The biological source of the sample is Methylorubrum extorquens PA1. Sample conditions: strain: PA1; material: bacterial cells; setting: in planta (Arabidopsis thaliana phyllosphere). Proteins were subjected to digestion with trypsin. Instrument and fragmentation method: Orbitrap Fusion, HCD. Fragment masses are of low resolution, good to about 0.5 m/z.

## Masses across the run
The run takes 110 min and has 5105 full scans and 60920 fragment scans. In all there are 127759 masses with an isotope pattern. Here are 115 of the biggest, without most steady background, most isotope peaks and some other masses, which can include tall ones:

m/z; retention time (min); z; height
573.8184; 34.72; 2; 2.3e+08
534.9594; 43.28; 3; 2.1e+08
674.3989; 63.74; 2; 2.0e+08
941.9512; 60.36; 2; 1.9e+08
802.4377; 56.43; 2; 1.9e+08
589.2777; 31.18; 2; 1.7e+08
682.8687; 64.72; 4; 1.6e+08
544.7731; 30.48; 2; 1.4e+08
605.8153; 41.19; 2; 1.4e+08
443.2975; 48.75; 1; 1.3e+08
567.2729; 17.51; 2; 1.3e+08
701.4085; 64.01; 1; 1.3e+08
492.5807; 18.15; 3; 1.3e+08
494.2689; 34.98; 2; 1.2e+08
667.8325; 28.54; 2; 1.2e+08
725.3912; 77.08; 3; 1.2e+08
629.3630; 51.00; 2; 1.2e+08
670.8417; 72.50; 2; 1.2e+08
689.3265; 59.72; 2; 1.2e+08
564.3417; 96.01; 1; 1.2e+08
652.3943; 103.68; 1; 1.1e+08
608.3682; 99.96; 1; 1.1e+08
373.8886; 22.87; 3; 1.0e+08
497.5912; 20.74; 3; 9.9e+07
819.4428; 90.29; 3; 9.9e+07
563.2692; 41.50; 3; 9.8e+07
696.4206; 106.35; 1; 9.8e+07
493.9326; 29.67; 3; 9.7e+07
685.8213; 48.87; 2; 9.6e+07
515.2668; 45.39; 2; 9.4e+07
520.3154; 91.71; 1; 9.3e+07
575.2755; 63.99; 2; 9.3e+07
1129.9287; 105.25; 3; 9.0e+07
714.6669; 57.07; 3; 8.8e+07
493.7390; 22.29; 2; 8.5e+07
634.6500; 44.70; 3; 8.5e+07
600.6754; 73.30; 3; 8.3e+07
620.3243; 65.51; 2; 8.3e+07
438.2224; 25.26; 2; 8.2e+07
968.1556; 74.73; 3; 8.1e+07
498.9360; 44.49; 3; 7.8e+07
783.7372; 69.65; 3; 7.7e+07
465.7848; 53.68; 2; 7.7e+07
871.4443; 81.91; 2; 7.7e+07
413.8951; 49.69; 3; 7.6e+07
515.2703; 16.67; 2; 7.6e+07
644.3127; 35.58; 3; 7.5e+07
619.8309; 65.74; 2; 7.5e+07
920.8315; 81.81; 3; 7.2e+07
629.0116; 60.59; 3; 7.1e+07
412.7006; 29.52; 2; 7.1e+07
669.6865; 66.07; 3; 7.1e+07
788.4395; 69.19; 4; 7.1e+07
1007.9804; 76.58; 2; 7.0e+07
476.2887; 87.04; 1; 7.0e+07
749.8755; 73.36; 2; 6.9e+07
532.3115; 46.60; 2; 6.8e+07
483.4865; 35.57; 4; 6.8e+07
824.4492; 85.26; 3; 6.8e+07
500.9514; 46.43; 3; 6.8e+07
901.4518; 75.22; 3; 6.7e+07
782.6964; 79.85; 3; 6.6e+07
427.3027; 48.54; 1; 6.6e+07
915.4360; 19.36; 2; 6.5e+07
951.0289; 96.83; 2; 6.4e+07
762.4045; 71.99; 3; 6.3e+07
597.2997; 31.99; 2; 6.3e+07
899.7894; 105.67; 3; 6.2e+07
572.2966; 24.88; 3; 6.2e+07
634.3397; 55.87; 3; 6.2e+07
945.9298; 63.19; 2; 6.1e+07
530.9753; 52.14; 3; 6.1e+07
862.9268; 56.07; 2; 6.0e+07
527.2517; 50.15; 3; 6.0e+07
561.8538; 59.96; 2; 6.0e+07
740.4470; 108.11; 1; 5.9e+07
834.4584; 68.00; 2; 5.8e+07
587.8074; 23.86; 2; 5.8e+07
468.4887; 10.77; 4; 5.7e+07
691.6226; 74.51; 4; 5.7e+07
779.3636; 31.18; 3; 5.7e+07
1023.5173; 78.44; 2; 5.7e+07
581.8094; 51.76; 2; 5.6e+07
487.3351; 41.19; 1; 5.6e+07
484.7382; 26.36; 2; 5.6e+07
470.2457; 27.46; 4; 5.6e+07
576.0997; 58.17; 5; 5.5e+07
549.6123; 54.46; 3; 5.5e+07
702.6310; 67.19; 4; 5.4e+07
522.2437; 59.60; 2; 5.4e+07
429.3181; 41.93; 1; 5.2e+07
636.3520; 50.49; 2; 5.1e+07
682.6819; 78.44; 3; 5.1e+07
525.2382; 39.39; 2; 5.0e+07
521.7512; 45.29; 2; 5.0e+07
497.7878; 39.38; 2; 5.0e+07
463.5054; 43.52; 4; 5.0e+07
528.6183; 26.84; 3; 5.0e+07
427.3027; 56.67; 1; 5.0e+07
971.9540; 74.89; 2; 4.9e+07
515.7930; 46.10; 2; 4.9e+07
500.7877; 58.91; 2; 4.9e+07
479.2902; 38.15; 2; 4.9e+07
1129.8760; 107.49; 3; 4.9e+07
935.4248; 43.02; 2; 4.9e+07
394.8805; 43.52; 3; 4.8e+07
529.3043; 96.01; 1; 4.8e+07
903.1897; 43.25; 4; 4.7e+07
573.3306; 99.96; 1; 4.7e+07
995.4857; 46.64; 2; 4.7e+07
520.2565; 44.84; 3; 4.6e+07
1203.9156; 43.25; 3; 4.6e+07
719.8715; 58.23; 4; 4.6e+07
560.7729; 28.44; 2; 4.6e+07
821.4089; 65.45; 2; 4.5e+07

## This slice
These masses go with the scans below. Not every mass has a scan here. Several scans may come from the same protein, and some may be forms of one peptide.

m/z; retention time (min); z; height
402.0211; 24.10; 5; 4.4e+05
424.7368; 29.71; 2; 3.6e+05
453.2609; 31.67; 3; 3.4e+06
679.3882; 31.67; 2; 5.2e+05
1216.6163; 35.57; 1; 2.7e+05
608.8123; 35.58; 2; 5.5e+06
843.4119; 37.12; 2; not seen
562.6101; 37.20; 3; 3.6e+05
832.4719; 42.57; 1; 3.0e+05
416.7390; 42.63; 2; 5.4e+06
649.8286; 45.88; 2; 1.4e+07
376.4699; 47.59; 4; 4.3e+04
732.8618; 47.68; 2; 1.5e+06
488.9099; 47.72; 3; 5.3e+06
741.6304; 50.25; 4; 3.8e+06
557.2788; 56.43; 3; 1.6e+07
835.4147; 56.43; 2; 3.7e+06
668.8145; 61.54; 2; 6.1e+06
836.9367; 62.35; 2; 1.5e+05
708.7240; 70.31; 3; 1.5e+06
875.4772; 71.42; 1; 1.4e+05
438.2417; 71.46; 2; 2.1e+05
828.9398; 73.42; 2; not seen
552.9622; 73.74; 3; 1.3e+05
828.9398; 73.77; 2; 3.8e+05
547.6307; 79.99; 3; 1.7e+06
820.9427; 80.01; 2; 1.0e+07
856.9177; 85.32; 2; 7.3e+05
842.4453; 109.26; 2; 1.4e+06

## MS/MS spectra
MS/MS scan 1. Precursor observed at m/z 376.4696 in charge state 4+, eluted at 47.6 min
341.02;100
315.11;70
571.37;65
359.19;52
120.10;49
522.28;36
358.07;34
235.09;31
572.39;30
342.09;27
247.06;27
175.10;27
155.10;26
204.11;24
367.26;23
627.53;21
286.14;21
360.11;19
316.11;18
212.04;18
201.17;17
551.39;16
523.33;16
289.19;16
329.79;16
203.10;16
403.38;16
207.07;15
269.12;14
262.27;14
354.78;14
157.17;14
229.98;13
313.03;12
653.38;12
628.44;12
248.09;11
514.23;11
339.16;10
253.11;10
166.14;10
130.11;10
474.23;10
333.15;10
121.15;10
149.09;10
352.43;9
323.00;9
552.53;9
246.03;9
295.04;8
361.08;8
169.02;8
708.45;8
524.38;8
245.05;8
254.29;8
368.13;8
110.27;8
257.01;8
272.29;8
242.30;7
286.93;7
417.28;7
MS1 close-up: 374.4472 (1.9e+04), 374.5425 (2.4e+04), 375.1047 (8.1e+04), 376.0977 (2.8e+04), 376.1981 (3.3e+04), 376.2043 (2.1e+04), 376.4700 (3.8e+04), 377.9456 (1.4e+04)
Peptide: ALRPIFPHPDLAR (high)
Source protein: Sulfatase (Mchl_2759, B7KPL2, Methylorubrum extorquens)
Labelled peaks: 175.10 [y1], 359.19 [y3], 474.23 [y4], 571.37 [y5], 708.45 [y6], 354.78 [y6(2+)], 403.38 [y7(2+)], 551.39 [b5], 157.17 [a2 or y1-H2O], 120.10 [immonium F], 572.39 [y5 M+1]

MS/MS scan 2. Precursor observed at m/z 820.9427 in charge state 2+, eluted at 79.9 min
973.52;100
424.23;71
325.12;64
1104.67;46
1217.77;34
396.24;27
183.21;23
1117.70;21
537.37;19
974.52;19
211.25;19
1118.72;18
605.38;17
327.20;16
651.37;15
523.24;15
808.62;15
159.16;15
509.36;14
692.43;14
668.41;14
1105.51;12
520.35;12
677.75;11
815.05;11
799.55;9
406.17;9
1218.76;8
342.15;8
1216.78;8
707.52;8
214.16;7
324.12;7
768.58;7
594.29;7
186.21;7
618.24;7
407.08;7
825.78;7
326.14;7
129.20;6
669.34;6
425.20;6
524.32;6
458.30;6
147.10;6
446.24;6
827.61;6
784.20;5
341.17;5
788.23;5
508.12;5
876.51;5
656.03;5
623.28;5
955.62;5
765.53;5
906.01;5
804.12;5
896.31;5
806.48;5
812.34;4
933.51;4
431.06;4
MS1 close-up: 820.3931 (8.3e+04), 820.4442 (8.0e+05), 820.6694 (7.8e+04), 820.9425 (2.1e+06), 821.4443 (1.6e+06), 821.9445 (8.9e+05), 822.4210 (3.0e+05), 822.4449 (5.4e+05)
Peptide: PINVLMPALSPTMEK (high)
Source protein: Acetyltransferase component of pyruvate dehydrogenase complex (Mchl_3017, B7KRB9, Methylorubrum extorquens)
Labelled peaks: 147.10 [y1], 508.12 [y4], 605.38 [y5], 692.43 [y6], 876.51 [y8], 973.52 [y9], 1104.67 [y10], 1217.77 [y11], 211.25 [b2], 325.12 [b3], 424.23 [b4], 537.37 [b5], 668.41 [b6], 765.53 [b7], 129.20 [y1-H2O], 955.62 [y9-H2O], 406.17 [b4-H2O], 520.35 [b5-NH3], 651.37 [b6-NH3], 1216.78 [b12-H2O], 183.21 [a2], 396.24 [a4], 509.36 [a5], 808.62 [a8], 425.20 [b4 M+1], 669.34 [b6 M+1], 974.52 [y9 M+1], 1105.51 [y10 M+1], 1218.76 [y11 M+1]

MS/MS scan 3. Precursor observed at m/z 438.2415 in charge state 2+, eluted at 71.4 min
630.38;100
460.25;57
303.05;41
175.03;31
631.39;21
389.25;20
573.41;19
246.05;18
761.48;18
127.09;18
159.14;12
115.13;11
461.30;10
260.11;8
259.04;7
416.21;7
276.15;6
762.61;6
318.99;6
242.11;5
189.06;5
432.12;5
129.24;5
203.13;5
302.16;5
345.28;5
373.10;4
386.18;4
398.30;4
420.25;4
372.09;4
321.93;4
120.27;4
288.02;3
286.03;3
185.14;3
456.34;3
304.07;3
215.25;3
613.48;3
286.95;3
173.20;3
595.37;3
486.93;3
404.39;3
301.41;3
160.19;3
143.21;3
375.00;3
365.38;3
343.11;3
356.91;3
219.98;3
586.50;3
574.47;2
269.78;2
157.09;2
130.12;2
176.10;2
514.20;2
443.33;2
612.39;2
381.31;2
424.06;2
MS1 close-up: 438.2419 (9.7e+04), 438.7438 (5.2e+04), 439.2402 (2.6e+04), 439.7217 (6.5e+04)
Peptide: (carb)-AMGLALTR (fairly high)
Source protein: Acetyltransferase component of pyruvate dehydrogenase complex (Mchl_3017, B7KRB9, Methylorubrum extorquens)
Labelled peaks: 175.03 [y1], 276.15 [y2], 389.25 [y3], 460.25 [y4], 573.41 [y5], 630.38 [y6], 761.48 [y7], 115.13 [b1], 246.05 [b2], 303.05 [b3], 416.21 [b4], 157.09 [y1-H2O], 612.39 [y6-H2O], 461.30 [y4 M+1], 574.47 [y5 M+1], 631.39 [y6 M+1], 762.61 [y7 M+1]

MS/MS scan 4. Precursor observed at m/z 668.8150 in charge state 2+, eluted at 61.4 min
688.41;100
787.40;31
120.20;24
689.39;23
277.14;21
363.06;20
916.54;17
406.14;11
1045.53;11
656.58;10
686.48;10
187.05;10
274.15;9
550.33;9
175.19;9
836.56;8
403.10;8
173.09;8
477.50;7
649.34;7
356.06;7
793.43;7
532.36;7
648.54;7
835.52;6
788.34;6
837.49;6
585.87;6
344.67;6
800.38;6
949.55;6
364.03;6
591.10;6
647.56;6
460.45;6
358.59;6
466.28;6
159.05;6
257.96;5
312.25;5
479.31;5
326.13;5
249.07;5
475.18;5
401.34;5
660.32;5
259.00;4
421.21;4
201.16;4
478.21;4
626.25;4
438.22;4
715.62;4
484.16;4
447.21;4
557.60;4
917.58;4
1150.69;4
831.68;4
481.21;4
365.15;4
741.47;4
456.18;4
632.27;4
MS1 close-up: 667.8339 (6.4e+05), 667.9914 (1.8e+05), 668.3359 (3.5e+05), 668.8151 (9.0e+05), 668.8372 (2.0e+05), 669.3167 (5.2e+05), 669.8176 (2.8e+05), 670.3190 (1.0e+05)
Peptide: GSFEEVPLDGMR (high)
Source protein: Acetyltransferase component of pyruvate dehydrogenase complex (Mchl_3017, B7KRB9, Methylorubrum extorquens)
Labelled peaks: 175.19 [y1], 363.06 [y3], 478.21 [y4], 688.41 [y6], 787.40 [y7], 916.54 [y8], 1045.53 [y9], 421.21 [b4], 550.33 [b5], 649.34 [b6], 274.15 [b3-H2O], 532.36 [b5-H2O], 120.20 [immonium F], 364.03 [y3 M+1], 689.39 [y6 M+1], 788.34 [y7 M+1], 917.58 [y8 M+1]

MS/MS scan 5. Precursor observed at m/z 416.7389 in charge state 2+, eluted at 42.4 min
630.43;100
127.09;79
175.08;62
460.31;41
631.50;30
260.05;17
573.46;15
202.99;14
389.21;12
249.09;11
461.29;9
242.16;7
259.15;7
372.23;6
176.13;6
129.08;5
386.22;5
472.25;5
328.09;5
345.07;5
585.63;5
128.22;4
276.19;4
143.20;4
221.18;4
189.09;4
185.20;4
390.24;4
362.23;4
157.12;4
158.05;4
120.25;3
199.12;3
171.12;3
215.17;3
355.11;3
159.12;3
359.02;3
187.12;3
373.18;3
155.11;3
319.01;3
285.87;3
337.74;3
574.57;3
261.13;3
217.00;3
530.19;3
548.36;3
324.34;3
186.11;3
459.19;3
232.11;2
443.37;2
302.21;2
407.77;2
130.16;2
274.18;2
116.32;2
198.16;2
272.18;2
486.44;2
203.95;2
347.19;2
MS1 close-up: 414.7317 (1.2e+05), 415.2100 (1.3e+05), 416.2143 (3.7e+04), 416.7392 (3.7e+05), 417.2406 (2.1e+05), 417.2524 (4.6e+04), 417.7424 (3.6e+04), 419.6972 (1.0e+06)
Compared with scan 3, this peptide measures about 43.01 Da lighter. The peaks in common include scan 3's y2, y3, y4, y5 and y6. Moved by the same mass: scan 3's b2 to 202.99, b3 to 260.05.
Peptide: AMGLALTR (high)
Source protein: Acetyltransferase component of pyruvate dehydrogenase complex (Mchl_3017, B7KRB9, Methylorubrum extorquens)
Labelled peaks: 276.19 [y2], 389.21 [y3], 460.31 [y4], 573.46 [y5], 630.43 [y6], 202.99 [b2], 260.05 [b3], 157.12 [y1-H2O], 259.15 [y2-NH3], 242.16 [b3-H2O], 232.11 [a3], 175.08 [y1 or a2], 390.24 [y3 M+1], 461.29 [y4 M+1], 574.57 [y5 M+1], 631.50 [y6 M+1]

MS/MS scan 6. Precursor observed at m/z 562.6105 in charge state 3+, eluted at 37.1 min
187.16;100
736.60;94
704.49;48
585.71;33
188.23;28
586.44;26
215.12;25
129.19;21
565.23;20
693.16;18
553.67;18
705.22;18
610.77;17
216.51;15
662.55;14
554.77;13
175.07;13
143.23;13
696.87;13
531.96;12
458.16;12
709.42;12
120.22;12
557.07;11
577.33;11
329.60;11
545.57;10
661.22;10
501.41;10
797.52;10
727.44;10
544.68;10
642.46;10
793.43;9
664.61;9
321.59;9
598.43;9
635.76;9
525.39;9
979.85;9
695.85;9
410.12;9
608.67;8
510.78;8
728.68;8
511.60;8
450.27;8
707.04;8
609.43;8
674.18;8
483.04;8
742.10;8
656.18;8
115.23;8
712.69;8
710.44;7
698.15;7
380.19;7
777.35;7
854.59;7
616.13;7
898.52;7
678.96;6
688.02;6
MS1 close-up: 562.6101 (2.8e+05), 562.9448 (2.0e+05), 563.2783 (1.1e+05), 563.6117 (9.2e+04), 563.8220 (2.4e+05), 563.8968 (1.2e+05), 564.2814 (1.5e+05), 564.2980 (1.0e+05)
Peptide: TLSTISNEM(ox)KDFAGR (high)
Source protein: Acetyltransferase component of pyruvate dehydrogenase complex (Mchl_3017, B7KRB9, Methylorubrum extorquens)
Labelled peaks: 175.07 [y1], 450.27 [y4], 565.23 [y5], 585.71 [y10(2+)], 642.46 [y11(2+)], 736.60 [y13(2+)], 215.12 [b2], 187.16 [a2], 693.16 [y6 or y12(2+)], 120.22 [immonium F]

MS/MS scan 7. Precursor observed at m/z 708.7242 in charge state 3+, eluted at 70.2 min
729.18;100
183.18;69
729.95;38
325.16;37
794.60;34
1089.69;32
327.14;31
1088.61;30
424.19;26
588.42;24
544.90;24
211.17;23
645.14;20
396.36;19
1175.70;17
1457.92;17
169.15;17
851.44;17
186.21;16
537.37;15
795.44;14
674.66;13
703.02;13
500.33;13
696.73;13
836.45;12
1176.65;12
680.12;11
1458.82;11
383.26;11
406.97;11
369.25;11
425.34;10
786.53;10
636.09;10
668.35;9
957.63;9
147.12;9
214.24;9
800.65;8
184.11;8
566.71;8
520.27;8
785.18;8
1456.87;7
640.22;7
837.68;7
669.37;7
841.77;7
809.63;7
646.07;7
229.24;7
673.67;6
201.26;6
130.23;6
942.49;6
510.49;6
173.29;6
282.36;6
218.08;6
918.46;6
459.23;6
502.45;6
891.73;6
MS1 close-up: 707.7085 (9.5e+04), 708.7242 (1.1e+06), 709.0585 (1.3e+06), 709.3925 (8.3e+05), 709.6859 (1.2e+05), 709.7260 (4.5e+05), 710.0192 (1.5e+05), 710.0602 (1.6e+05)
Against scan 2, this peptide measures about 483.28 Da heavier. Shared peaks include scan 2's b2, b3, b4, b5, b6 and y1. Moved by the same mass: that scan's y5 to 1088.61 (y10 here), y6 to 1175.70 (y11 here), y9 to 1456.87 (y14 here).
Peptide: PINVLMPALSPTMEKGNLAK (high)
Source protein: Acetyltransferase component of pyruvate dehydrogenase complex (Mchl_3017, B7KRB9, Methylorubrum extorquens)
Labelled peaks: 147.12 [y1], 218.08 [y2], 502.45 [y5], 1088.61 [y10], 544.90 [y10(2+)], 1175.70 [y11], 588.42 [y11(2+)], 645.14 [y12(2+)], 1456.87 [y14], 729.18 [y14(2+)], 794.60 [y15(2+)], 851.44 [y16(2+)], 957.63 [y18(2+)], 211.17 [b2], 325.16 [b3], 424.19 [b4], 537.37 [b5], 668.35 [b6], 383.26 [b7(2+)], 836.45 [b8], 130.23 [y1-NH3], 201.26 [y2-NH3], 636.09 [y12-H2O(2+)], 891.73 [y17-H2O(2+)], 520.27 [b5-NH3], 674.66 [b13-H2O(2+)], 183.18 [a2], 396.36 [a4], 703.02 [parent-H2O(3+)], 425.34 [b4 M+1], 1176.65 [y11 M+1]

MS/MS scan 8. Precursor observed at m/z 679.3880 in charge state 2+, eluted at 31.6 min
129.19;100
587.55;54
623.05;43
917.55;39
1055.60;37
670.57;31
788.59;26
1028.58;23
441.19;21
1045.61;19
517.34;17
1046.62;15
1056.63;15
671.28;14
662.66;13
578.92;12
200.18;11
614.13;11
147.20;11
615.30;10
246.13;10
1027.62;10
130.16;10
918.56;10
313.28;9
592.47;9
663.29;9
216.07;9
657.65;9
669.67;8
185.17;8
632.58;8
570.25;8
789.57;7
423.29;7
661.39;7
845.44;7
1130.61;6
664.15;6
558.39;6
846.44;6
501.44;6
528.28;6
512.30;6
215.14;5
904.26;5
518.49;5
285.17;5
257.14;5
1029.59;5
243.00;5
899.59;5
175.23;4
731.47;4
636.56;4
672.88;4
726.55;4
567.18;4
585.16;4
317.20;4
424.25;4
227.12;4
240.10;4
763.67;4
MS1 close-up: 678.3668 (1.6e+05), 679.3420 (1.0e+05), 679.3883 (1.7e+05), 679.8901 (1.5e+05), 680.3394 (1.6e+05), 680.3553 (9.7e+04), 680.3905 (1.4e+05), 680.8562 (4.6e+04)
Peptide: IAKQEGVDLSAVK (high)
Source protein: Acetyltransferase component of pyruvate dehydrogenase complex (Mchl_3017, B7KRB9, Methylorubrum extorquens)
Labelled peaks: 147.20 [y1], 246.13 [y2], 317.20 [y3], 517.34 [y5], 632.58 [y6], 731.47 [y7], 788.59 [y8], 917.55 [y9], 1045.61 [y10], 587.55 [y11(2+)], 623.05 [y12(2+)], 185.17 [b2], 313.28 [b3], 441.19 [b4], 570.25 [b5], 726.55 [b7], 129.19 [y1-H2O], 899.59 [y9-H2O], 1027.62 [y10-H2O], 1028.58 [y10-NH3], 614.13 [y12-H2O(2+)], 423.29 [b4-H2O], 670.57 [parent-H2O(2+)], 518.49 [y5 M+1], 789.57 [y8 M+1], 918.56 [y9 M+1], 1029.59 [y10-NH3 M+1], 1046.62 [y10 M+1]

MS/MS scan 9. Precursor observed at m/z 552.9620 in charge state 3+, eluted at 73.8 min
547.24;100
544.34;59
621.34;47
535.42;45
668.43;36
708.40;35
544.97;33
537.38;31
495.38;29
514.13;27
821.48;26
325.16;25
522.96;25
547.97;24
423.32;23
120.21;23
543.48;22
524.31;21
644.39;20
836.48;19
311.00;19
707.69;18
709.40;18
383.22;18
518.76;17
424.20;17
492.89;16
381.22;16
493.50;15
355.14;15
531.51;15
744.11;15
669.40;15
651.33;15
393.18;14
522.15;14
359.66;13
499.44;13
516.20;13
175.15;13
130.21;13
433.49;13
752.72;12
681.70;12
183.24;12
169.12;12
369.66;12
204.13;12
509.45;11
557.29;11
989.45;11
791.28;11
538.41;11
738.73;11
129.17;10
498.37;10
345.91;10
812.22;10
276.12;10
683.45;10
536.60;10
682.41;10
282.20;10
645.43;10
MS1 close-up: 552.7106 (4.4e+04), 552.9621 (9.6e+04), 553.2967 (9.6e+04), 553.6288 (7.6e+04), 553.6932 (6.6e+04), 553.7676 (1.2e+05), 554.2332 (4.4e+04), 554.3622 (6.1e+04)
Against scan 2, the neutral mass is about 15.99 Da heavier. Shared peaks include that scan's b3, b5 and b6. Shifted by that mass: that scan's y4 to 524.31, y5 to 621.34, y6 to 708.40, y9 to 989.45.
Peptide: PINVLMPALSPTM(ox)EK (high)
Source protein: Acetyltransferase component of pyruvate dehydrogenase complex (Mchl_3017, B7KRB9, Methylorubrum extorquens)
Labelled peaks: 276.12 [y2], 423.32 [y3], 524.31 [y4], 621.34 [y5], 708.40 [y6], 821.48 [y7], 989.45 [y9], 495.38 [y9(2+)], 325.16 [b3], 537.38 [b5], 668.43 [b6], 383.22 [b7(2+)], 836.48 [b8], 518.76 [b10(2+)], 129.17 [y1-H2O], 682.41 [b13-H2O(2+)], 183.24 [a2], 547.24 [parent-H2O(3+)], 538.41 [b5 M+1], 669.40 [b6 M+1], 709.40 [y6 M+1]

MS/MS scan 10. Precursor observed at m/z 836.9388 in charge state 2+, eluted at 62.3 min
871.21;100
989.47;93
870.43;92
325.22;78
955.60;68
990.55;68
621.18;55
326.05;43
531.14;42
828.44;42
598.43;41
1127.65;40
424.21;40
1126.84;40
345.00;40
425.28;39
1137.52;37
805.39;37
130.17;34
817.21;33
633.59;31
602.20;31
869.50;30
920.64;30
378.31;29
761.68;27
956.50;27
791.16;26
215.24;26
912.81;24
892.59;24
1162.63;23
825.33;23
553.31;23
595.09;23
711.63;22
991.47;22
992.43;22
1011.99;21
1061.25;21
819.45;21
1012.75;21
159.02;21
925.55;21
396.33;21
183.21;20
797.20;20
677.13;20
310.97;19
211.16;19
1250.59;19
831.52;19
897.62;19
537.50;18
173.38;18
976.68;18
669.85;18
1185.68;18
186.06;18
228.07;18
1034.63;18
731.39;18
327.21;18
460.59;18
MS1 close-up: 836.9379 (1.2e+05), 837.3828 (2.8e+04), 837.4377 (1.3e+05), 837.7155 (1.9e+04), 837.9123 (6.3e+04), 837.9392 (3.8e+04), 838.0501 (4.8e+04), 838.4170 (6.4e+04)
Against scan 9, the neutral mass is about 16.00 Da heavier. Recurring here: scan 9's b3, b5, y5 and y9.
Peptide: PINVLM(ox)PALSPTM(ox)EK (high)
Source protein: Acetyltransferase component of pyruvate dehydrogenase complex (Mchl_3017, B7KRB9, Methylorubrum extorquens)
Labelled peaks: 621.18 [y5], 892.59 [y8], 989.47 [y9], 211.16 [b2], 325.22 [b3], 424.21 [b4], 537.50 [b5], 1250.59 [b12], 1034.63 [b10-H2O], 183.21 [a2], 396.33 [a4], 990.55 [y9 M+1]

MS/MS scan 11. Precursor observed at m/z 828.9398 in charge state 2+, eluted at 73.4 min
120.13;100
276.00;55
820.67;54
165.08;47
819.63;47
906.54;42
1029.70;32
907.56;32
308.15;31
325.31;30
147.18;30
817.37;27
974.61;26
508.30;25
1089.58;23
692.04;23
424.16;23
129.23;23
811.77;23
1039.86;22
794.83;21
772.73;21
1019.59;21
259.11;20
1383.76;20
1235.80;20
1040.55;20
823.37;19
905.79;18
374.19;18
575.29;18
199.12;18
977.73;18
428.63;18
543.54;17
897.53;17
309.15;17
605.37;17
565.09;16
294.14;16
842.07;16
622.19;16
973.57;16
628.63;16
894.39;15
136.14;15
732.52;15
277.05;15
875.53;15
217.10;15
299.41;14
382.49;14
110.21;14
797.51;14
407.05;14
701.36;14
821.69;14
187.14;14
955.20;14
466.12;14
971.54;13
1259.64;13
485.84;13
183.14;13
Compared with scan 10, this peptide measures about 16.00 Da lighter. The peaks in common include scan 10's b3 and b4. Shifted by that mass: scan 10's y5 to 605.37, y9 to 973.57.
Peptide: PINVLM(ox)PALSPTMEK (high)
Source protein: Acetyltransferase component of pyruvate dehydrogenase complex (Mchl_3017, B7KRB9, Methylorubrum extorquens)
Labelled peaks: 147.18 [y1], 276.00 [y2], 407.05 [y3], 508.30 [y4], 605.37 [y5], 973.57 [y9], 325.31 [b3], 424.16 [b4], 129.23 [y1-H2O], 259.11 [y2-NH3], 308.15 [b3-NH3], 183.14 [a2], 819.63 [parent-H2O(2+)]

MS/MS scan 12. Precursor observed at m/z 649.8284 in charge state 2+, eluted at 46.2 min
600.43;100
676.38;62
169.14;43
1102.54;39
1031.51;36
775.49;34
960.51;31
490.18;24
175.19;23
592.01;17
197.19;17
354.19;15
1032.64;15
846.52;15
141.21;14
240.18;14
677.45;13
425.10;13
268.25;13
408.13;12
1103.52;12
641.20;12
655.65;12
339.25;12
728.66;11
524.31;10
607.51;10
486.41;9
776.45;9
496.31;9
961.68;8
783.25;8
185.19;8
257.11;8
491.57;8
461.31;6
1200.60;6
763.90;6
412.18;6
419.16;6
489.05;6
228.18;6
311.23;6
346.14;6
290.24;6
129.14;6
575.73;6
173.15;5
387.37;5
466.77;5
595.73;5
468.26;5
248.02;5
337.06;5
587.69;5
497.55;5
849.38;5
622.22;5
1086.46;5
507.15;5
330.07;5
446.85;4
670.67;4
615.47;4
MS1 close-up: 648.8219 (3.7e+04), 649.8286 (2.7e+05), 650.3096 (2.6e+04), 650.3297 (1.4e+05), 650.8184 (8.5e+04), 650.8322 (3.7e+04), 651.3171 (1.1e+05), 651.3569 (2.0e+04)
Peptide: VPAANAVWAEDR (high)
Source protein: Acetyltransferase component of pyruvate dehydrogenase complex (Mchl_3017, B7KRB9, Methylorubrum extorquens)
Labelled peaks: 175.19 [y1], 290.24 [y2], 419.16 [y3], 490.18 [y4], 676.38 [y5], 775.49 [y6], 846.52 [y7], 960.51 [y8], 1031.51 [y9], 1102.54 [y10], 600.43 [y11(2+)], 197.19 [b2], 268.25 [b3], 339.25 [b4], 524.31 [b6], 169.14 [a2], 240.18 [a3], 311.23 [a4], 496.31 [a6], 641.20 [parent-H2O(2+)], 677.45 [y5 M+1], 776.45 [y6 M+1], 961.68 [y8 M+1], 1032.64 [y9 M+1], 1103.52 [y10 M+1]

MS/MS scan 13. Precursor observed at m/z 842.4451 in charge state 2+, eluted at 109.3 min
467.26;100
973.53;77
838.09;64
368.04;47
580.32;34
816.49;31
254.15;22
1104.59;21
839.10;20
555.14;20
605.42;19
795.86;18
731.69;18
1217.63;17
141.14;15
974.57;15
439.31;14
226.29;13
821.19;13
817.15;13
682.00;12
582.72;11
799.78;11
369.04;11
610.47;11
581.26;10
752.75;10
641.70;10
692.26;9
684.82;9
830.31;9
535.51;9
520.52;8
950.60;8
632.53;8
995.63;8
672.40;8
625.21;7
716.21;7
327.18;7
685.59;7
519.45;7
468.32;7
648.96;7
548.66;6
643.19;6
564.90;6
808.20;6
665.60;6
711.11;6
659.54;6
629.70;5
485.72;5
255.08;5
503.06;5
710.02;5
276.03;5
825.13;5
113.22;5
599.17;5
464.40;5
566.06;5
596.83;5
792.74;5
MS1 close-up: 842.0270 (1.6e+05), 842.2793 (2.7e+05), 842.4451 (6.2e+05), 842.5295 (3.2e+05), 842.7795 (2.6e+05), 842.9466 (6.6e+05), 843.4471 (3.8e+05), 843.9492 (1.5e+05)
Against scan 2, this peptide measures about 43.00 Da heavier. The peaks in common include that scan's y5, y6, y9, y10 and y11. Shifted by that mass: scan 2's b2 to 254.15, b3 to 368.04, b4 to 467.26, b5 to 580.32.
Peptide: (carb)-PINVLMPALSPTMEK (fairly high)
Source protein: Acetyltransferase component of pyruvate dehydrogenase complex (Mchl_3017, B7KRB9, Methylorubrum extorquens)
Labelled peaks: 276.03 [y2], 605.42 [y5], 692.26 [y6], 973.53 [y9], 1104.59 [y10], 1217.63 [y11], 141.14 [b1], 254.15 [b2], 368.04 [b3], 467.26 [b4], 580.32 [b5], 113.22 [a1], 226.29 [a2], 439.31 [a4], 369.04 [b3 M+1], 468.32 [b4 M+1], 581.26 [b5 M+1]

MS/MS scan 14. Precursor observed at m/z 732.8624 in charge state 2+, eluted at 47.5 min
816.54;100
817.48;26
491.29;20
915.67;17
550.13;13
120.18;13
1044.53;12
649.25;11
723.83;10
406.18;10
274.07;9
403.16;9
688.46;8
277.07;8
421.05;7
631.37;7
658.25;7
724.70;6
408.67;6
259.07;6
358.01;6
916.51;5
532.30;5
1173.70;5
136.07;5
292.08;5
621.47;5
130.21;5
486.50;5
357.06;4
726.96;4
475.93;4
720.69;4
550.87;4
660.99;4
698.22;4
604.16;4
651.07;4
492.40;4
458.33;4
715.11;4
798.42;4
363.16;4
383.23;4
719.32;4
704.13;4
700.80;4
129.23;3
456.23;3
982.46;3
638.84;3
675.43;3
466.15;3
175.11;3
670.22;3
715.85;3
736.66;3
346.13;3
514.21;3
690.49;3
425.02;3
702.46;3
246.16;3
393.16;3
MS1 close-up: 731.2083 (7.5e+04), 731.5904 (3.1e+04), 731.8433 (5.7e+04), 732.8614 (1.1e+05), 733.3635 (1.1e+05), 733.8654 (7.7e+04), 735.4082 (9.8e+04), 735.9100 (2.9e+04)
Compared with scan 4, the neutral mass is about 128.09 Da heavier. Shared peaks include scan 4's b4, b5 and b6. Moved by the same mass: that scan's y3 to 491.29 (y4 here), y6 to 816.54 (y7 here), y7 to 915.67 (y8 here), y8 to 1044.53 (y9 here), y9 to 1173.70 (y10 here).
Peptide: GSFEEVPLDGMRK (high)
Source protein: Acetyltransferase component of pyruvate dehydrogenase complex (Mchl_3017, B7KRB9, Methylorubrum extorquens)
Labelled peaks: 491.29 [y4], 719.32 [y6], 816.54 [y7], 915.67 [y8], 1044.53 [y9], 1173.70 [y10], 292.08 [b3], 421.05 [b4], 550.13 [b5], 649.25 [b6], 798.42 [y7-H2O], 274.07 [b3-H2O], 403.16 [b4-H2O], 532.30 [b5-H2O], 631.37 [b6-H2O], 393.16 [a4], 723.83 [parent-H2O(2+)], 120.18 [immonium F], 492.40 [y4 M+1], 817.48 [y7 M+1], 916.51 [y8 M+1]

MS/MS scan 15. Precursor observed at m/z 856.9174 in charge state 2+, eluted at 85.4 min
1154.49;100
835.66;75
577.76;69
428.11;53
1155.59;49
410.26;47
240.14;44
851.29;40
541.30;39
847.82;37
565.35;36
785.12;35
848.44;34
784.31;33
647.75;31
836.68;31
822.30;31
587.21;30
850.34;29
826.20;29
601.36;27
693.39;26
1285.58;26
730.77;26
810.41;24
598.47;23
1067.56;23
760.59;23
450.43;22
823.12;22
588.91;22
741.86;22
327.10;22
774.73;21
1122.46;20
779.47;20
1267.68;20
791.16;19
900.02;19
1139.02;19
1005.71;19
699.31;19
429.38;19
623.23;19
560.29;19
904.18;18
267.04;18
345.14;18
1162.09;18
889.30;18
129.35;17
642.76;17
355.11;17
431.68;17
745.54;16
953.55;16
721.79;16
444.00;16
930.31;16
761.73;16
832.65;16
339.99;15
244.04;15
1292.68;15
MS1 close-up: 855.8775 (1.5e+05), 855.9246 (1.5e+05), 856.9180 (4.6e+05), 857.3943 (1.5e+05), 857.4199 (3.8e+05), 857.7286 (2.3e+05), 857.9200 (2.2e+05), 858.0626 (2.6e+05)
Peptide: (carb)-TLSTISNEMKDFAGR (fairly high)
Source protein: Acetyltransferase component of pyruvate dehydrogenase complex (Mchl_3017, B7KRB9, Methylorubrum extorquens)
Labelled peaks: 450.43 [y4], 565.35 [y5], 693.39 [y6], 953.55 [y8], 1067.56 [y9], 1154.49 [y10], 577.76 [y10(2+)], 1267.68 [y11], 785.12 [y14(2+)], 345.14 [b3], 760.59 [b7], 889.30 [b8], 240.14 [b2-H2O], 327.10 [b3-H2O], 428.11 [b4-H2O], 541.30 [b5-H2O], 847.82 [parent-H2O(2+)], 1155.59 [y10 M+1]

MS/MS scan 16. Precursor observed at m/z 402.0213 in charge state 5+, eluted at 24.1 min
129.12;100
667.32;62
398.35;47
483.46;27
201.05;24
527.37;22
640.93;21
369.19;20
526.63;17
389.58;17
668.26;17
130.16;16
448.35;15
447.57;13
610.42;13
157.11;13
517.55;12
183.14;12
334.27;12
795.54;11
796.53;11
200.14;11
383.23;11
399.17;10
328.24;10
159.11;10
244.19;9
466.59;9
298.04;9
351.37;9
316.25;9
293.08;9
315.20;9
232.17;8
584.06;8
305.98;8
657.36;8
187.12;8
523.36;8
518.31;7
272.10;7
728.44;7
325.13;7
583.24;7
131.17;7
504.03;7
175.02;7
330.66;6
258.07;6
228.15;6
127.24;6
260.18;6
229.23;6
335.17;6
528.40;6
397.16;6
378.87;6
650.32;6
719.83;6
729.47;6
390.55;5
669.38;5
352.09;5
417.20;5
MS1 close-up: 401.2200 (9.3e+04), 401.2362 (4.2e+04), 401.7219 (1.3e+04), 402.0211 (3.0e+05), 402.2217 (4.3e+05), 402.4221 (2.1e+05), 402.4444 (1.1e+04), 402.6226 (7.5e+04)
Peptide: IAKQEGVDLSAVKGSGPHGR (high)
Source protein: Acetyltransferase component of pyruvate dehydrogenase complex (Mchl_3017, B7KRB9, Methylorubrum extorquens)
Labelled peaks: 175.02 [y1], 232.17 [y2], 369.19 [y3], 523.36 [y5], 610.42 [y6], 667.32 [y7], 334.27 [y7(2+)], 795.54 [y8], 483.46 [y10(2+)], 640.93 [y13(2+)], 650.32 [y7-NH3], 466.59 [b14(3+) or y4], 668.26 [y7 M+1]

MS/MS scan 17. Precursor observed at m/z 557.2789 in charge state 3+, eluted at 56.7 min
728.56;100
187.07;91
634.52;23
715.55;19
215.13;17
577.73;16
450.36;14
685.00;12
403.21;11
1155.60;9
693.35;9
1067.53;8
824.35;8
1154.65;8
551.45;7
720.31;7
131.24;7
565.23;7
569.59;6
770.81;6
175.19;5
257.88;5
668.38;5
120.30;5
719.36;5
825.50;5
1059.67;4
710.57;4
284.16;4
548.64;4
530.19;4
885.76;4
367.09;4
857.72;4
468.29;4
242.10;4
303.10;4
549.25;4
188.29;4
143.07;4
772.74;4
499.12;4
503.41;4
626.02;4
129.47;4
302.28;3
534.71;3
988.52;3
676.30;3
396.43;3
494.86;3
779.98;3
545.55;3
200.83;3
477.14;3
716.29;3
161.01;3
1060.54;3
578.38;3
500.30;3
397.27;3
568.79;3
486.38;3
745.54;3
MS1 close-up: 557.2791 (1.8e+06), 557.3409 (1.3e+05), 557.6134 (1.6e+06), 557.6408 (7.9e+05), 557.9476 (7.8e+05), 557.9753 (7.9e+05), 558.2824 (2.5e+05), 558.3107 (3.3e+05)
Relative to scan 6, this peptide measures about 15.99 Da lighter. The peaks in common include that scan's b2, y1, y4 and y5. Moved by the same mass, divided by the ion's charge: scan 6's y10(2+) to 577.73, y11(2+) to 634.52, y13(2+) to 728.56.
Peptide: TLSTISNEMKDFAGR (high)
Source protein: Acetyltransferase component of pyruvate dehydrogenase complex (Mchl_3017, B7KRB9, Methylorubrum extorquens)
Labelled peaks: 175.19 [y1], 303.10 [y3], 450.36 [y4], 565.23 [y5], 693.35 [y6], 824.35 [y7], 477.14 [y8(2+)], 1067.53 [y9], 1154.65 [y10], 577.73 [y10(2+)], 634.52 [y11(2+)], 685.00 [y12(2+)], 728.56 [y13(2+)], 215.13 [b2], 403.21 [b4], 284.16 [b3-H2O], 187.07 [a2], 825.50 [y7 M+1]

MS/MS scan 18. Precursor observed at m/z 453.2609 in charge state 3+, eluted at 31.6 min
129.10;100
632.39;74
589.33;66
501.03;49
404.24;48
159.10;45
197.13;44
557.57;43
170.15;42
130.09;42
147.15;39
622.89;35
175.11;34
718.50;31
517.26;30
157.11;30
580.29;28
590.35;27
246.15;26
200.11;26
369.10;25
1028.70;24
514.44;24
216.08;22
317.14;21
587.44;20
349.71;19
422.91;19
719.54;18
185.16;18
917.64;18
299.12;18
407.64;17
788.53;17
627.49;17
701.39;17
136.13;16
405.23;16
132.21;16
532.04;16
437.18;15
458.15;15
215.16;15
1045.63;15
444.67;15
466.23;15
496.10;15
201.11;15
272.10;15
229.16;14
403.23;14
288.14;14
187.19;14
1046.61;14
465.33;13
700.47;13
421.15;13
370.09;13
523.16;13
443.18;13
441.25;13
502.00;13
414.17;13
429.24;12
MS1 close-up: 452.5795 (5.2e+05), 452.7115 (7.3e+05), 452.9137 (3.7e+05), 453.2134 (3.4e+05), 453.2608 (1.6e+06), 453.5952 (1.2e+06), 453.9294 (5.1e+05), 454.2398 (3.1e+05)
Same neutral mass as scan 8, in a different charge state and at about the same time. Shared peaks include that scan's y3, y5, y6, y8, y9, y10, y11(2+) and y12(2+).
Peptide: IAKQEGVDLSAVK (high)
Source protein: Acetyltransferase component of pyruvate dehydrogenase complex (Mchl_3017, B7KRB9, Methylorubrum extorquens)
Labelled peaks: 147.15 [y1], 246.15 [y2], 317.14 [y3], 159.10 [y3(2+)], 404.24 [y4], 517.26 [y5], 632.39 [y6], 788.53 [y8], 917.64 [y9], 1045.63 [y10], 523.16 [y10(2+)], 587.44 [y11(2+)], 622.89 [y12(2+)], 185.16 [b2], 441.25 [b4], 627.49 [b6], 421.15 [b8(2+)], 129.10 [y1-H2O], 229.16 [y2-NH3], 299.12 [y3-H2O], 157.11 [a2 or b3(2+)], 405.23 [y4 M+1]

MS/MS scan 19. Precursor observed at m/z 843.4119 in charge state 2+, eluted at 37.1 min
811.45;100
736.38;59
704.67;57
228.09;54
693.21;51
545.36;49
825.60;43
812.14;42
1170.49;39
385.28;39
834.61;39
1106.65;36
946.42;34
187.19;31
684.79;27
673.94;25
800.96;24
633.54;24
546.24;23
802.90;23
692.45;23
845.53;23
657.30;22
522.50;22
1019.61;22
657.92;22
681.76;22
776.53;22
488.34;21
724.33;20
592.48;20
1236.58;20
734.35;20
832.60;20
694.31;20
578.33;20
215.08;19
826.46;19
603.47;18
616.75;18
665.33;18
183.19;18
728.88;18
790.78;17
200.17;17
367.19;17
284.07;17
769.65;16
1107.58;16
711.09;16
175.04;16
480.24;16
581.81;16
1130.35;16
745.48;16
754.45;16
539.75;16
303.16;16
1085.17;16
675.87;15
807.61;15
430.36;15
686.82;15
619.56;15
Same neutral mass as scan 6, in a different charge state and at about the same time. The peaks in common include scan 6's b2, y1 and y13(2+).
Peptide: TLSTISNEM(ox)KDFAGR (high)
Source protein: Acetyltransferase component of pyruvate dehydrogenase complex (Mchl_3017, B7KRB9, Methylorubrum extorquens)
Labelled peaks: 175.04 [y1], 303.16 [y3], 1170.49 [y10], 736.38 [y13(2+)], 215.08 [b2], 603.47 [b6], 1236.58 [b11], 284.07 [b3-H2O], 385.28 [b4-H2O], 187.19 [a2], 488.34 [a5], 693.21 [y6 or y12(2+)], 834.61 [parent-H2O(2+)]

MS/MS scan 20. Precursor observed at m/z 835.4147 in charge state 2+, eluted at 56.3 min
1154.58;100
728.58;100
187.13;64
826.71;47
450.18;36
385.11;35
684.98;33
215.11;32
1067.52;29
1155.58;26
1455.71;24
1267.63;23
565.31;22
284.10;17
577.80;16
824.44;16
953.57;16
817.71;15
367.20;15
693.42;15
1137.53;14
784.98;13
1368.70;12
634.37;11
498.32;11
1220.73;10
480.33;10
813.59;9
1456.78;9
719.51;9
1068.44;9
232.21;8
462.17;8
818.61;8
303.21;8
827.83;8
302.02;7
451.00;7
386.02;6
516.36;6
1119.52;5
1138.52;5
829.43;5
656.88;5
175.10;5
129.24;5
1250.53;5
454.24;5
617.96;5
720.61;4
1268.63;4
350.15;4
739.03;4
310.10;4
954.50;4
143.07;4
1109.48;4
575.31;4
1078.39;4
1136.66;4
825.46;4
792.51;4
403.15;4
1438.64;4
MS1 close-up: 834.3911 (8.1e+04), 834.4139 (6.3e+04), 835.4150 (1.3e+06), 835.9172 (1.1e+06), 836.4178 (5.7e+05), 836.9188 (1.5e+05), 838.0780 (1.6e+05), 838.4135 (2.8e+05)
The same neutral mass as scan 17, at another charge and at about the same time. Shared peaks include scan 17's y6, y7, y9, y10, y10(2+), y11(2+), y12(2+) and y13(2+).
Peptide: TLSTISNEMKDFAGR (high)
Source protein: Acetyltransferase component of pyruvate dehydrogenase complex (Mchl_3017, B7KRB9, Methylorubrum extorquens)
Labelled peaks: 175.10 [y1], 232.21 [y2], 303.21 [y3], 450.18 [y4], 565.31 [y5], 693.42 [y6], 824.44 [y7], 953.57 [y8], 1067.52 [y9], 1154.58 [y10], 577.80 [y10(2+)], 1267.63 [y11], 634.37 [y11(2+)], 1368.70 [y12], 684.98 [y12(2+)], 1455.71 [y13], 728.58 [y13(2+)], 784.98 [y14(2+)], 215.11 [b2], 403.15 [b4], 516.36 [b5], 1220.73 [b11], 1136.66 [y10-H2O], 1137.53 [y10-NH3], 1250.53 [y11-NH3], 719.51 [y13-H2O(2+)], 284.10 [b3-H2O], 385.11 [b4-H2O], 498.32 [b5-H2O], 829.43 [b8-NH3], 187.13 [a2], 575.31 [a6], 826.71 [parent-H2O(2+)], 386.02 [b4-H2O M+1], 451.00 [y4 M+1], 825.46 [y7 M+1], 954.50 [y8 M+1], 1068.44 [y9 M+1], 1138.52 [y10-NH3 M+1], 1155.58 [y10 M+1], 1268.63 [y11 M+1], 1456.78 [y13 M+1]

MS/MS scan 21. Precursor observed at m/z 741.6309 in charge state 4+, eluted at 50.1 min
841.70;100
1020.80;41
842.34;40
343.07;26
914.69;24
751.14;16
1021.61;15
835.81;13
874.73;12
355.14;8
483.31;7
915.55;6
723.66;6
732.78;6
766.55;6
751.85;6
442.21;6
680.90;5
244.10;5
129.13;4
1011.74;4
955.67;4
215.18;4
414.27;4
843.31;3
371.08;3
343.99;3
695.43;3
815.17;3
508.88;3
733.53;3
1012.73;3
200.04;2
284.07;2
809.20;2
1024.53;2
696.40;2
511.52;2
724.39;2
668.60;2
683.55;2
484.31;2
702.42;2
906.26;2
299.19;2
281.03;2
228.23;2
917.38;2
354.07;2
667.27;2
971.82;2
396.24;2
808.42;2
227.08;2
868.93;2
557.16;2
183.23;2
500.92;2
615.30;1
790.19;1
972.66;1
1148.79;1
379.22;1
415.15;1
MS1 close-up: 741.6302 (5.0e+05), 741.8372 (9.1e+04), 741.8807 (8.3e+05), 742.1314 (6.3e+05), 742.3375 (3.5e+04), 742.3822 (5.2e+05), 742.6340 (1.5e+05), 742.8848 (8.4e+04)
Peptide: VDQVPEGAKPN(deam)GAAQPAGSGDRVFASPLAR (medium)
Source protein: Acetyltransferase component of pyruvate dehydrogenase complex (Mchl_3017, B7KRB9, Methylorubrum extorquens), if the peptide is right
Labelled peaks: 508.88 [y9(2+)], 751.14 [y15(2+)], 815.17 [y16(2+)], 914.69 [y19(2+)], 1020.80 [y21(2+)], 680.90 [y21(3+)], 841.70 [y26(3+)], 874.73 [y27(3+)], 955.67 [y29(3+)], 215.18 [b2], 343.07 [b3], 442.21 [b4], 414.27 [a4]

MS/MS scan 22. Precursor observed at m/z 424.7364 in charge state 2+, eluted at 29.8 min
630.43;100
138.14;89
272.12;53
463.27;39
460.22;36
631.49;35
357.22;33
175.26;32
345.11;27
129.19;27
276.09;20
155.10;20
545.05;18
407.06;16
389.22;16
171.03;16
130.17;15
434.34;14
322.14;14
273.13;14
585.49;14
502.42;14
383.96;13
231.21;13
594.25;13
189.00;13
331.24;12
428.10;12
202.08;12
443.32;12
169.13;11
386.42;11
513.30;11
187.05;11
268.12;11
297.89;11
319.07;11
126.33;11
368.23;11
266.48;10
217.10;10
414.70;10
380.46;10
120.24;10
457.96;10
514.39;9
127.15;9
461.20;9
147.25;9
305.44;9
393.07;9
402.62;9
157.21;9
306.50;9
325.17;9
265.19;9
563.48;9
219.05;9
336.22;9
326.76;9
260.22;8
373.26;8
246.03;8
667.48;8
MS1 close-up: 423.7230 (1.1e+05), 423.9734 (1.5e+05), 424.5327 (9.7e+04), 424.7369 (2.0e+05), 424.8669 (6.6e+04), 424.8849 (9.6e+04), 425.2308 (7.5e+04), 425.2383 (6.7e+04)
Against scan 3, the neutral mass is about 27.01 Da lighter. Recurring here: that scan's y1 and y6. Shifted by that mass: that scan's b2 to 219.05.
Peptide: AM(ox)GLALTR (fairly high)
Source protein: Acetyltransferase component of pyruvate dehydrogenase complex (Mchl_3017, B7KRB9, Methylorubrum extorquens)
Labelled peaks: 175.26 [y1], 630.43 [y6], 219.05 [b2], 276.09 [b3 or y2], 389.22 [y3 or b4], 460.22 [y4 or b5], 631.49 [y6 M+1]

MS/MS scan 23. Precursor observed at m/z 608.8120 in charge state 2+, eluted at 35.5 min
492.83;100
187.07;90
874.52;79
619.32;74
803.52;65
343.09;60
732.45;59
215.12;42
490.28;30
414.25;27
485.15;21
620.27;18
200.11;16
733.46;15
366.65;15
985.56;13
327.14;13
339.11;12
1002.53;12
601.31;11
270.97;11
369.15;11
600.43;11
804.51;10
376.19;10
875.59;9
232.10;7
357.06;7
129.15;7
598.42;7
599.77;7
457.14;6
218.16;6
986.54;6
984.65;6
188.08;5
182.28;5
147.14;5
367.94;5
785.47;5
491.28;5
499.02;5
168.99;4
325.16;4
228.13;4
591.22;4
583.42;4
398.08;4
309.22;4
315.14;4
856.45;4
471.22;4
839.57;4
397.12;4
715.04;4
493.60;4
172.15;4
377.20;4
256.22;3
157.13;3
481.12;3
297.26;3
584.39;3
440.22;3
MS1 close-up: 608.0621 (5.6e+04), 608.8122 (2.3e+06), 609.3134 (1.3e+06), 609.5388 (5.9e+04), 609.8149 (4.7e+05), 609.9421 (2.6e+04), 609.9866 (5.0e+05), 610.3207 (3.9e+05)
Peptide: DVQAAIENGTAK (high)
Source protein: a variant or close relative of Acetyltransferase component of pyruvate dehydrogenase complex (Mchl_3017, B7KRB9, Methylorubrum extorquens)
Labelled peaks: 147.14 [y1], 218.16 [y2], 376.19 [y4], 490.28 [y5], 619.32 [y6], 732.45 [y7], 366.65 [y7(2+)], 803.52 [y8], 874.52 [y9], 1002.53 [y10], 215.12 [b2], 343.09 [b3], 414.25 [b4], 485.15 [b5], 598.42 [b6], 129.15 [y1-H2O], 200.11 [y2-H2O], 601.31 [y6-H2O], 785.47 [y8-H2O], 856.45 [y9-H2O], 985.56 [y10-NH3], 492.83 [y10-H2O(2+)], 325.16 [b3-H2O], 397.12 [b4-NH3], 187.07 [a2], 315.14 [a3], 599.77 [parent-H2O(2+)], 377.20 [y4 M+1], 491.28 [y5 M+1], 620.27 [y6 M+1], 733.46 [y7 M+1], 804.51 [y8 M+1], 875.59 [y9 M+1], 986.54 [y10-NH3 M+1]

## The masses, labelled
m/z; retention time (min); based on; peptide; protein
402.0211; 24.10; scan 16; IAKQEGVDLSAVKGSGPHGR; Acetyltransferase component of pyruvate dehydrogenase complex (B7KRB9)
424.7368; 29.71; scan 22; AM(ox)GLALTR; Acetyltransferase component of pyruvate dehydrogenase complex (B7KRB9)
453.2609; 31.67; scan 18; IAKQEGVDLSAVK; Acetyltransferase component of pyruvate dehydrogenase complex (B7KRB9)
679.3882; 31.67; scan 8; IAKQEGVDLSAVK; Acetyltransferase component of pyruvate dehydrogenase complex (B7KRB9)
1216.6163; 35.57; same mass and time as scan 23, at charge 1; DVQAAIENGTAK; a variant or close relative of Acetyltransferase component of pyruvate dehydrogenase complex (B7KRB9)
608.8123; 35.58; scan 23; DVQAAIENGTAK; a variant or close relative of Acetyltransferase component of pyruvate dehydrogenase complex (B7KRB9)
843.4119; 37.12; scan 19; TLSTISNEM(ox)KDFAGR; Acetyltransferase component of pyruvate dehydrogenase complex (B7KRB9)
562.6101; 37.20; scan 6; TLSTISNEM(ox)KDFAGR; Acetyltransferase component of pyruvate dehydrogenase complex (B7KRB9)
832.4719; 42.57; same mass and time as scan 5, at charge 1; AMGLALTR; Acetyltransferase component of pyruvate dehydrogenase complex (B7KRB9)
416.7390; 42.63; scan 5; AMGLALTR; Acetyltransferase component of pyruvate dehydrogenase complex (B7KRB9)
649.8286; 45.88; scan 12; VPAANAVWAEDR; Acetyltransferase component of pyruvate dehydrogenase complex (B7KRB9)
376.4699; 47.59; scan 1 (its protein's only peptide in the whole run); ALRPIFPHPDLAR; Sulfatase (B7KPL2) (rests on one peptide)
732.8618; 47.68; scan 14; GSFEEVPLDGMRK; Acetyltransferase component of pyruvate dehydrogenase complex (B7KRB9)
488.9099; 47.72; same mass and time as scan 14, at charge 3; GSFEEVPLDGMRK; Acetyltransferase component of pyruvate dehydrogenase complex (B7KRB9)
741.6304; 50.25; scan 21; VDQVPEGAKPN(deam)GAAQPAGSGDRVFASPLAR (uncertain); Acetyltransferase component of pyruvate dehydrogenase complex (B7KRB9), if the peptide is right
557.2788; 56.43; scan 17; TLSTISNEMKDFAGR; Acetyltransferase component of pyruvate dehydrogenase complex (B7KRB9)
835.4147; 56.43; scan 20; TLSTISNEMKDFAGR; Acetyltransferase component of pyruvate dehydrogenase complex (B7KRB9)
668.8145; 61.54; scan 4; GSFEEVPLDGMR; Acetyltransferase component of pyruvate dehydrogenase complex (B7KRB9)
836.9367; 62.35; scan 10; PINVLM(ox)PALSPTM(ox)EK; Acetyltransferase component of pyruvate dehydrogenase complex (B7KRB9)
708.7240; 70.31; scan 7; PINVLMPALSPTMEKGNLAK; Acetyltransferase component of pyruvate dehydrogenase complex (B7KRB9)
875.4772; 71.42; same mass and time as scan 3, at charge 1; (carb)-AMGLALTR; Acetyltransferase component of pyruvate dehydrogenase complex (B7KRB9)
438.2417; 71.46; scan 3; (carb)-AMGLALTR; Acetyltransferase component of pyruvate dehydrogenase complex (B7KRB9)
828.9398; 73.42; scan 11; PINVLM(ox)PALSPTMEK; Acetyltransferase component of pyruvate dehydrogenase complex (B7KRB9)
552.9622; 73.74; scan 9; PINVLMPALSPTM(ox)EK; Acetyltransferase component of pyruvate dehydrogenase complex (B7KRB9)
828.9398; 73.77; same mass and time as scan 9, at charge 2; PINVLMPALSPTM(ox)EK; Acetyltransferase component of pyruvate dehydrogenase complex (B7KRB9)
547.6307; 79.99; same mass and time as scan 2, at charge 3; PINVLMPALSPTMEK; Acetyltransferase component of pyruvate dehydrogenase complex (B7KRB9)
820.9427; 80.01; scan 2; PINVLMPALSPTMEK; Acetyltransferase component of pyruvate dehydrogenase complex (B7KRB9)
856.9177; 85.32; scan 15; (carb)-TLSTISNEMKDFAGR; Acetyltransferase component of pyruvate dehydrogenase complex (B7KRB9)
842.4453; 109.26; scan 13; (carb)-PINVLMPALSPTMEK; Acetyltransferase component of pyruvate dehydrogenase complex (B7KRB9)

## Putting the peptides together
- Scans 2, 3, 4, 5, 6, 7, 8, 9, 10, 11, 12, 13, 14, 15, 16, 17, 18, 19, 20, 22 and 23: 10 peptides of Acetyltransferase component of pyruvate dehydrogenase complex (Mchl_3017, B7KRB9, Methylorubrum extorquens) or of its close relatives. Scan 21 may belong here too.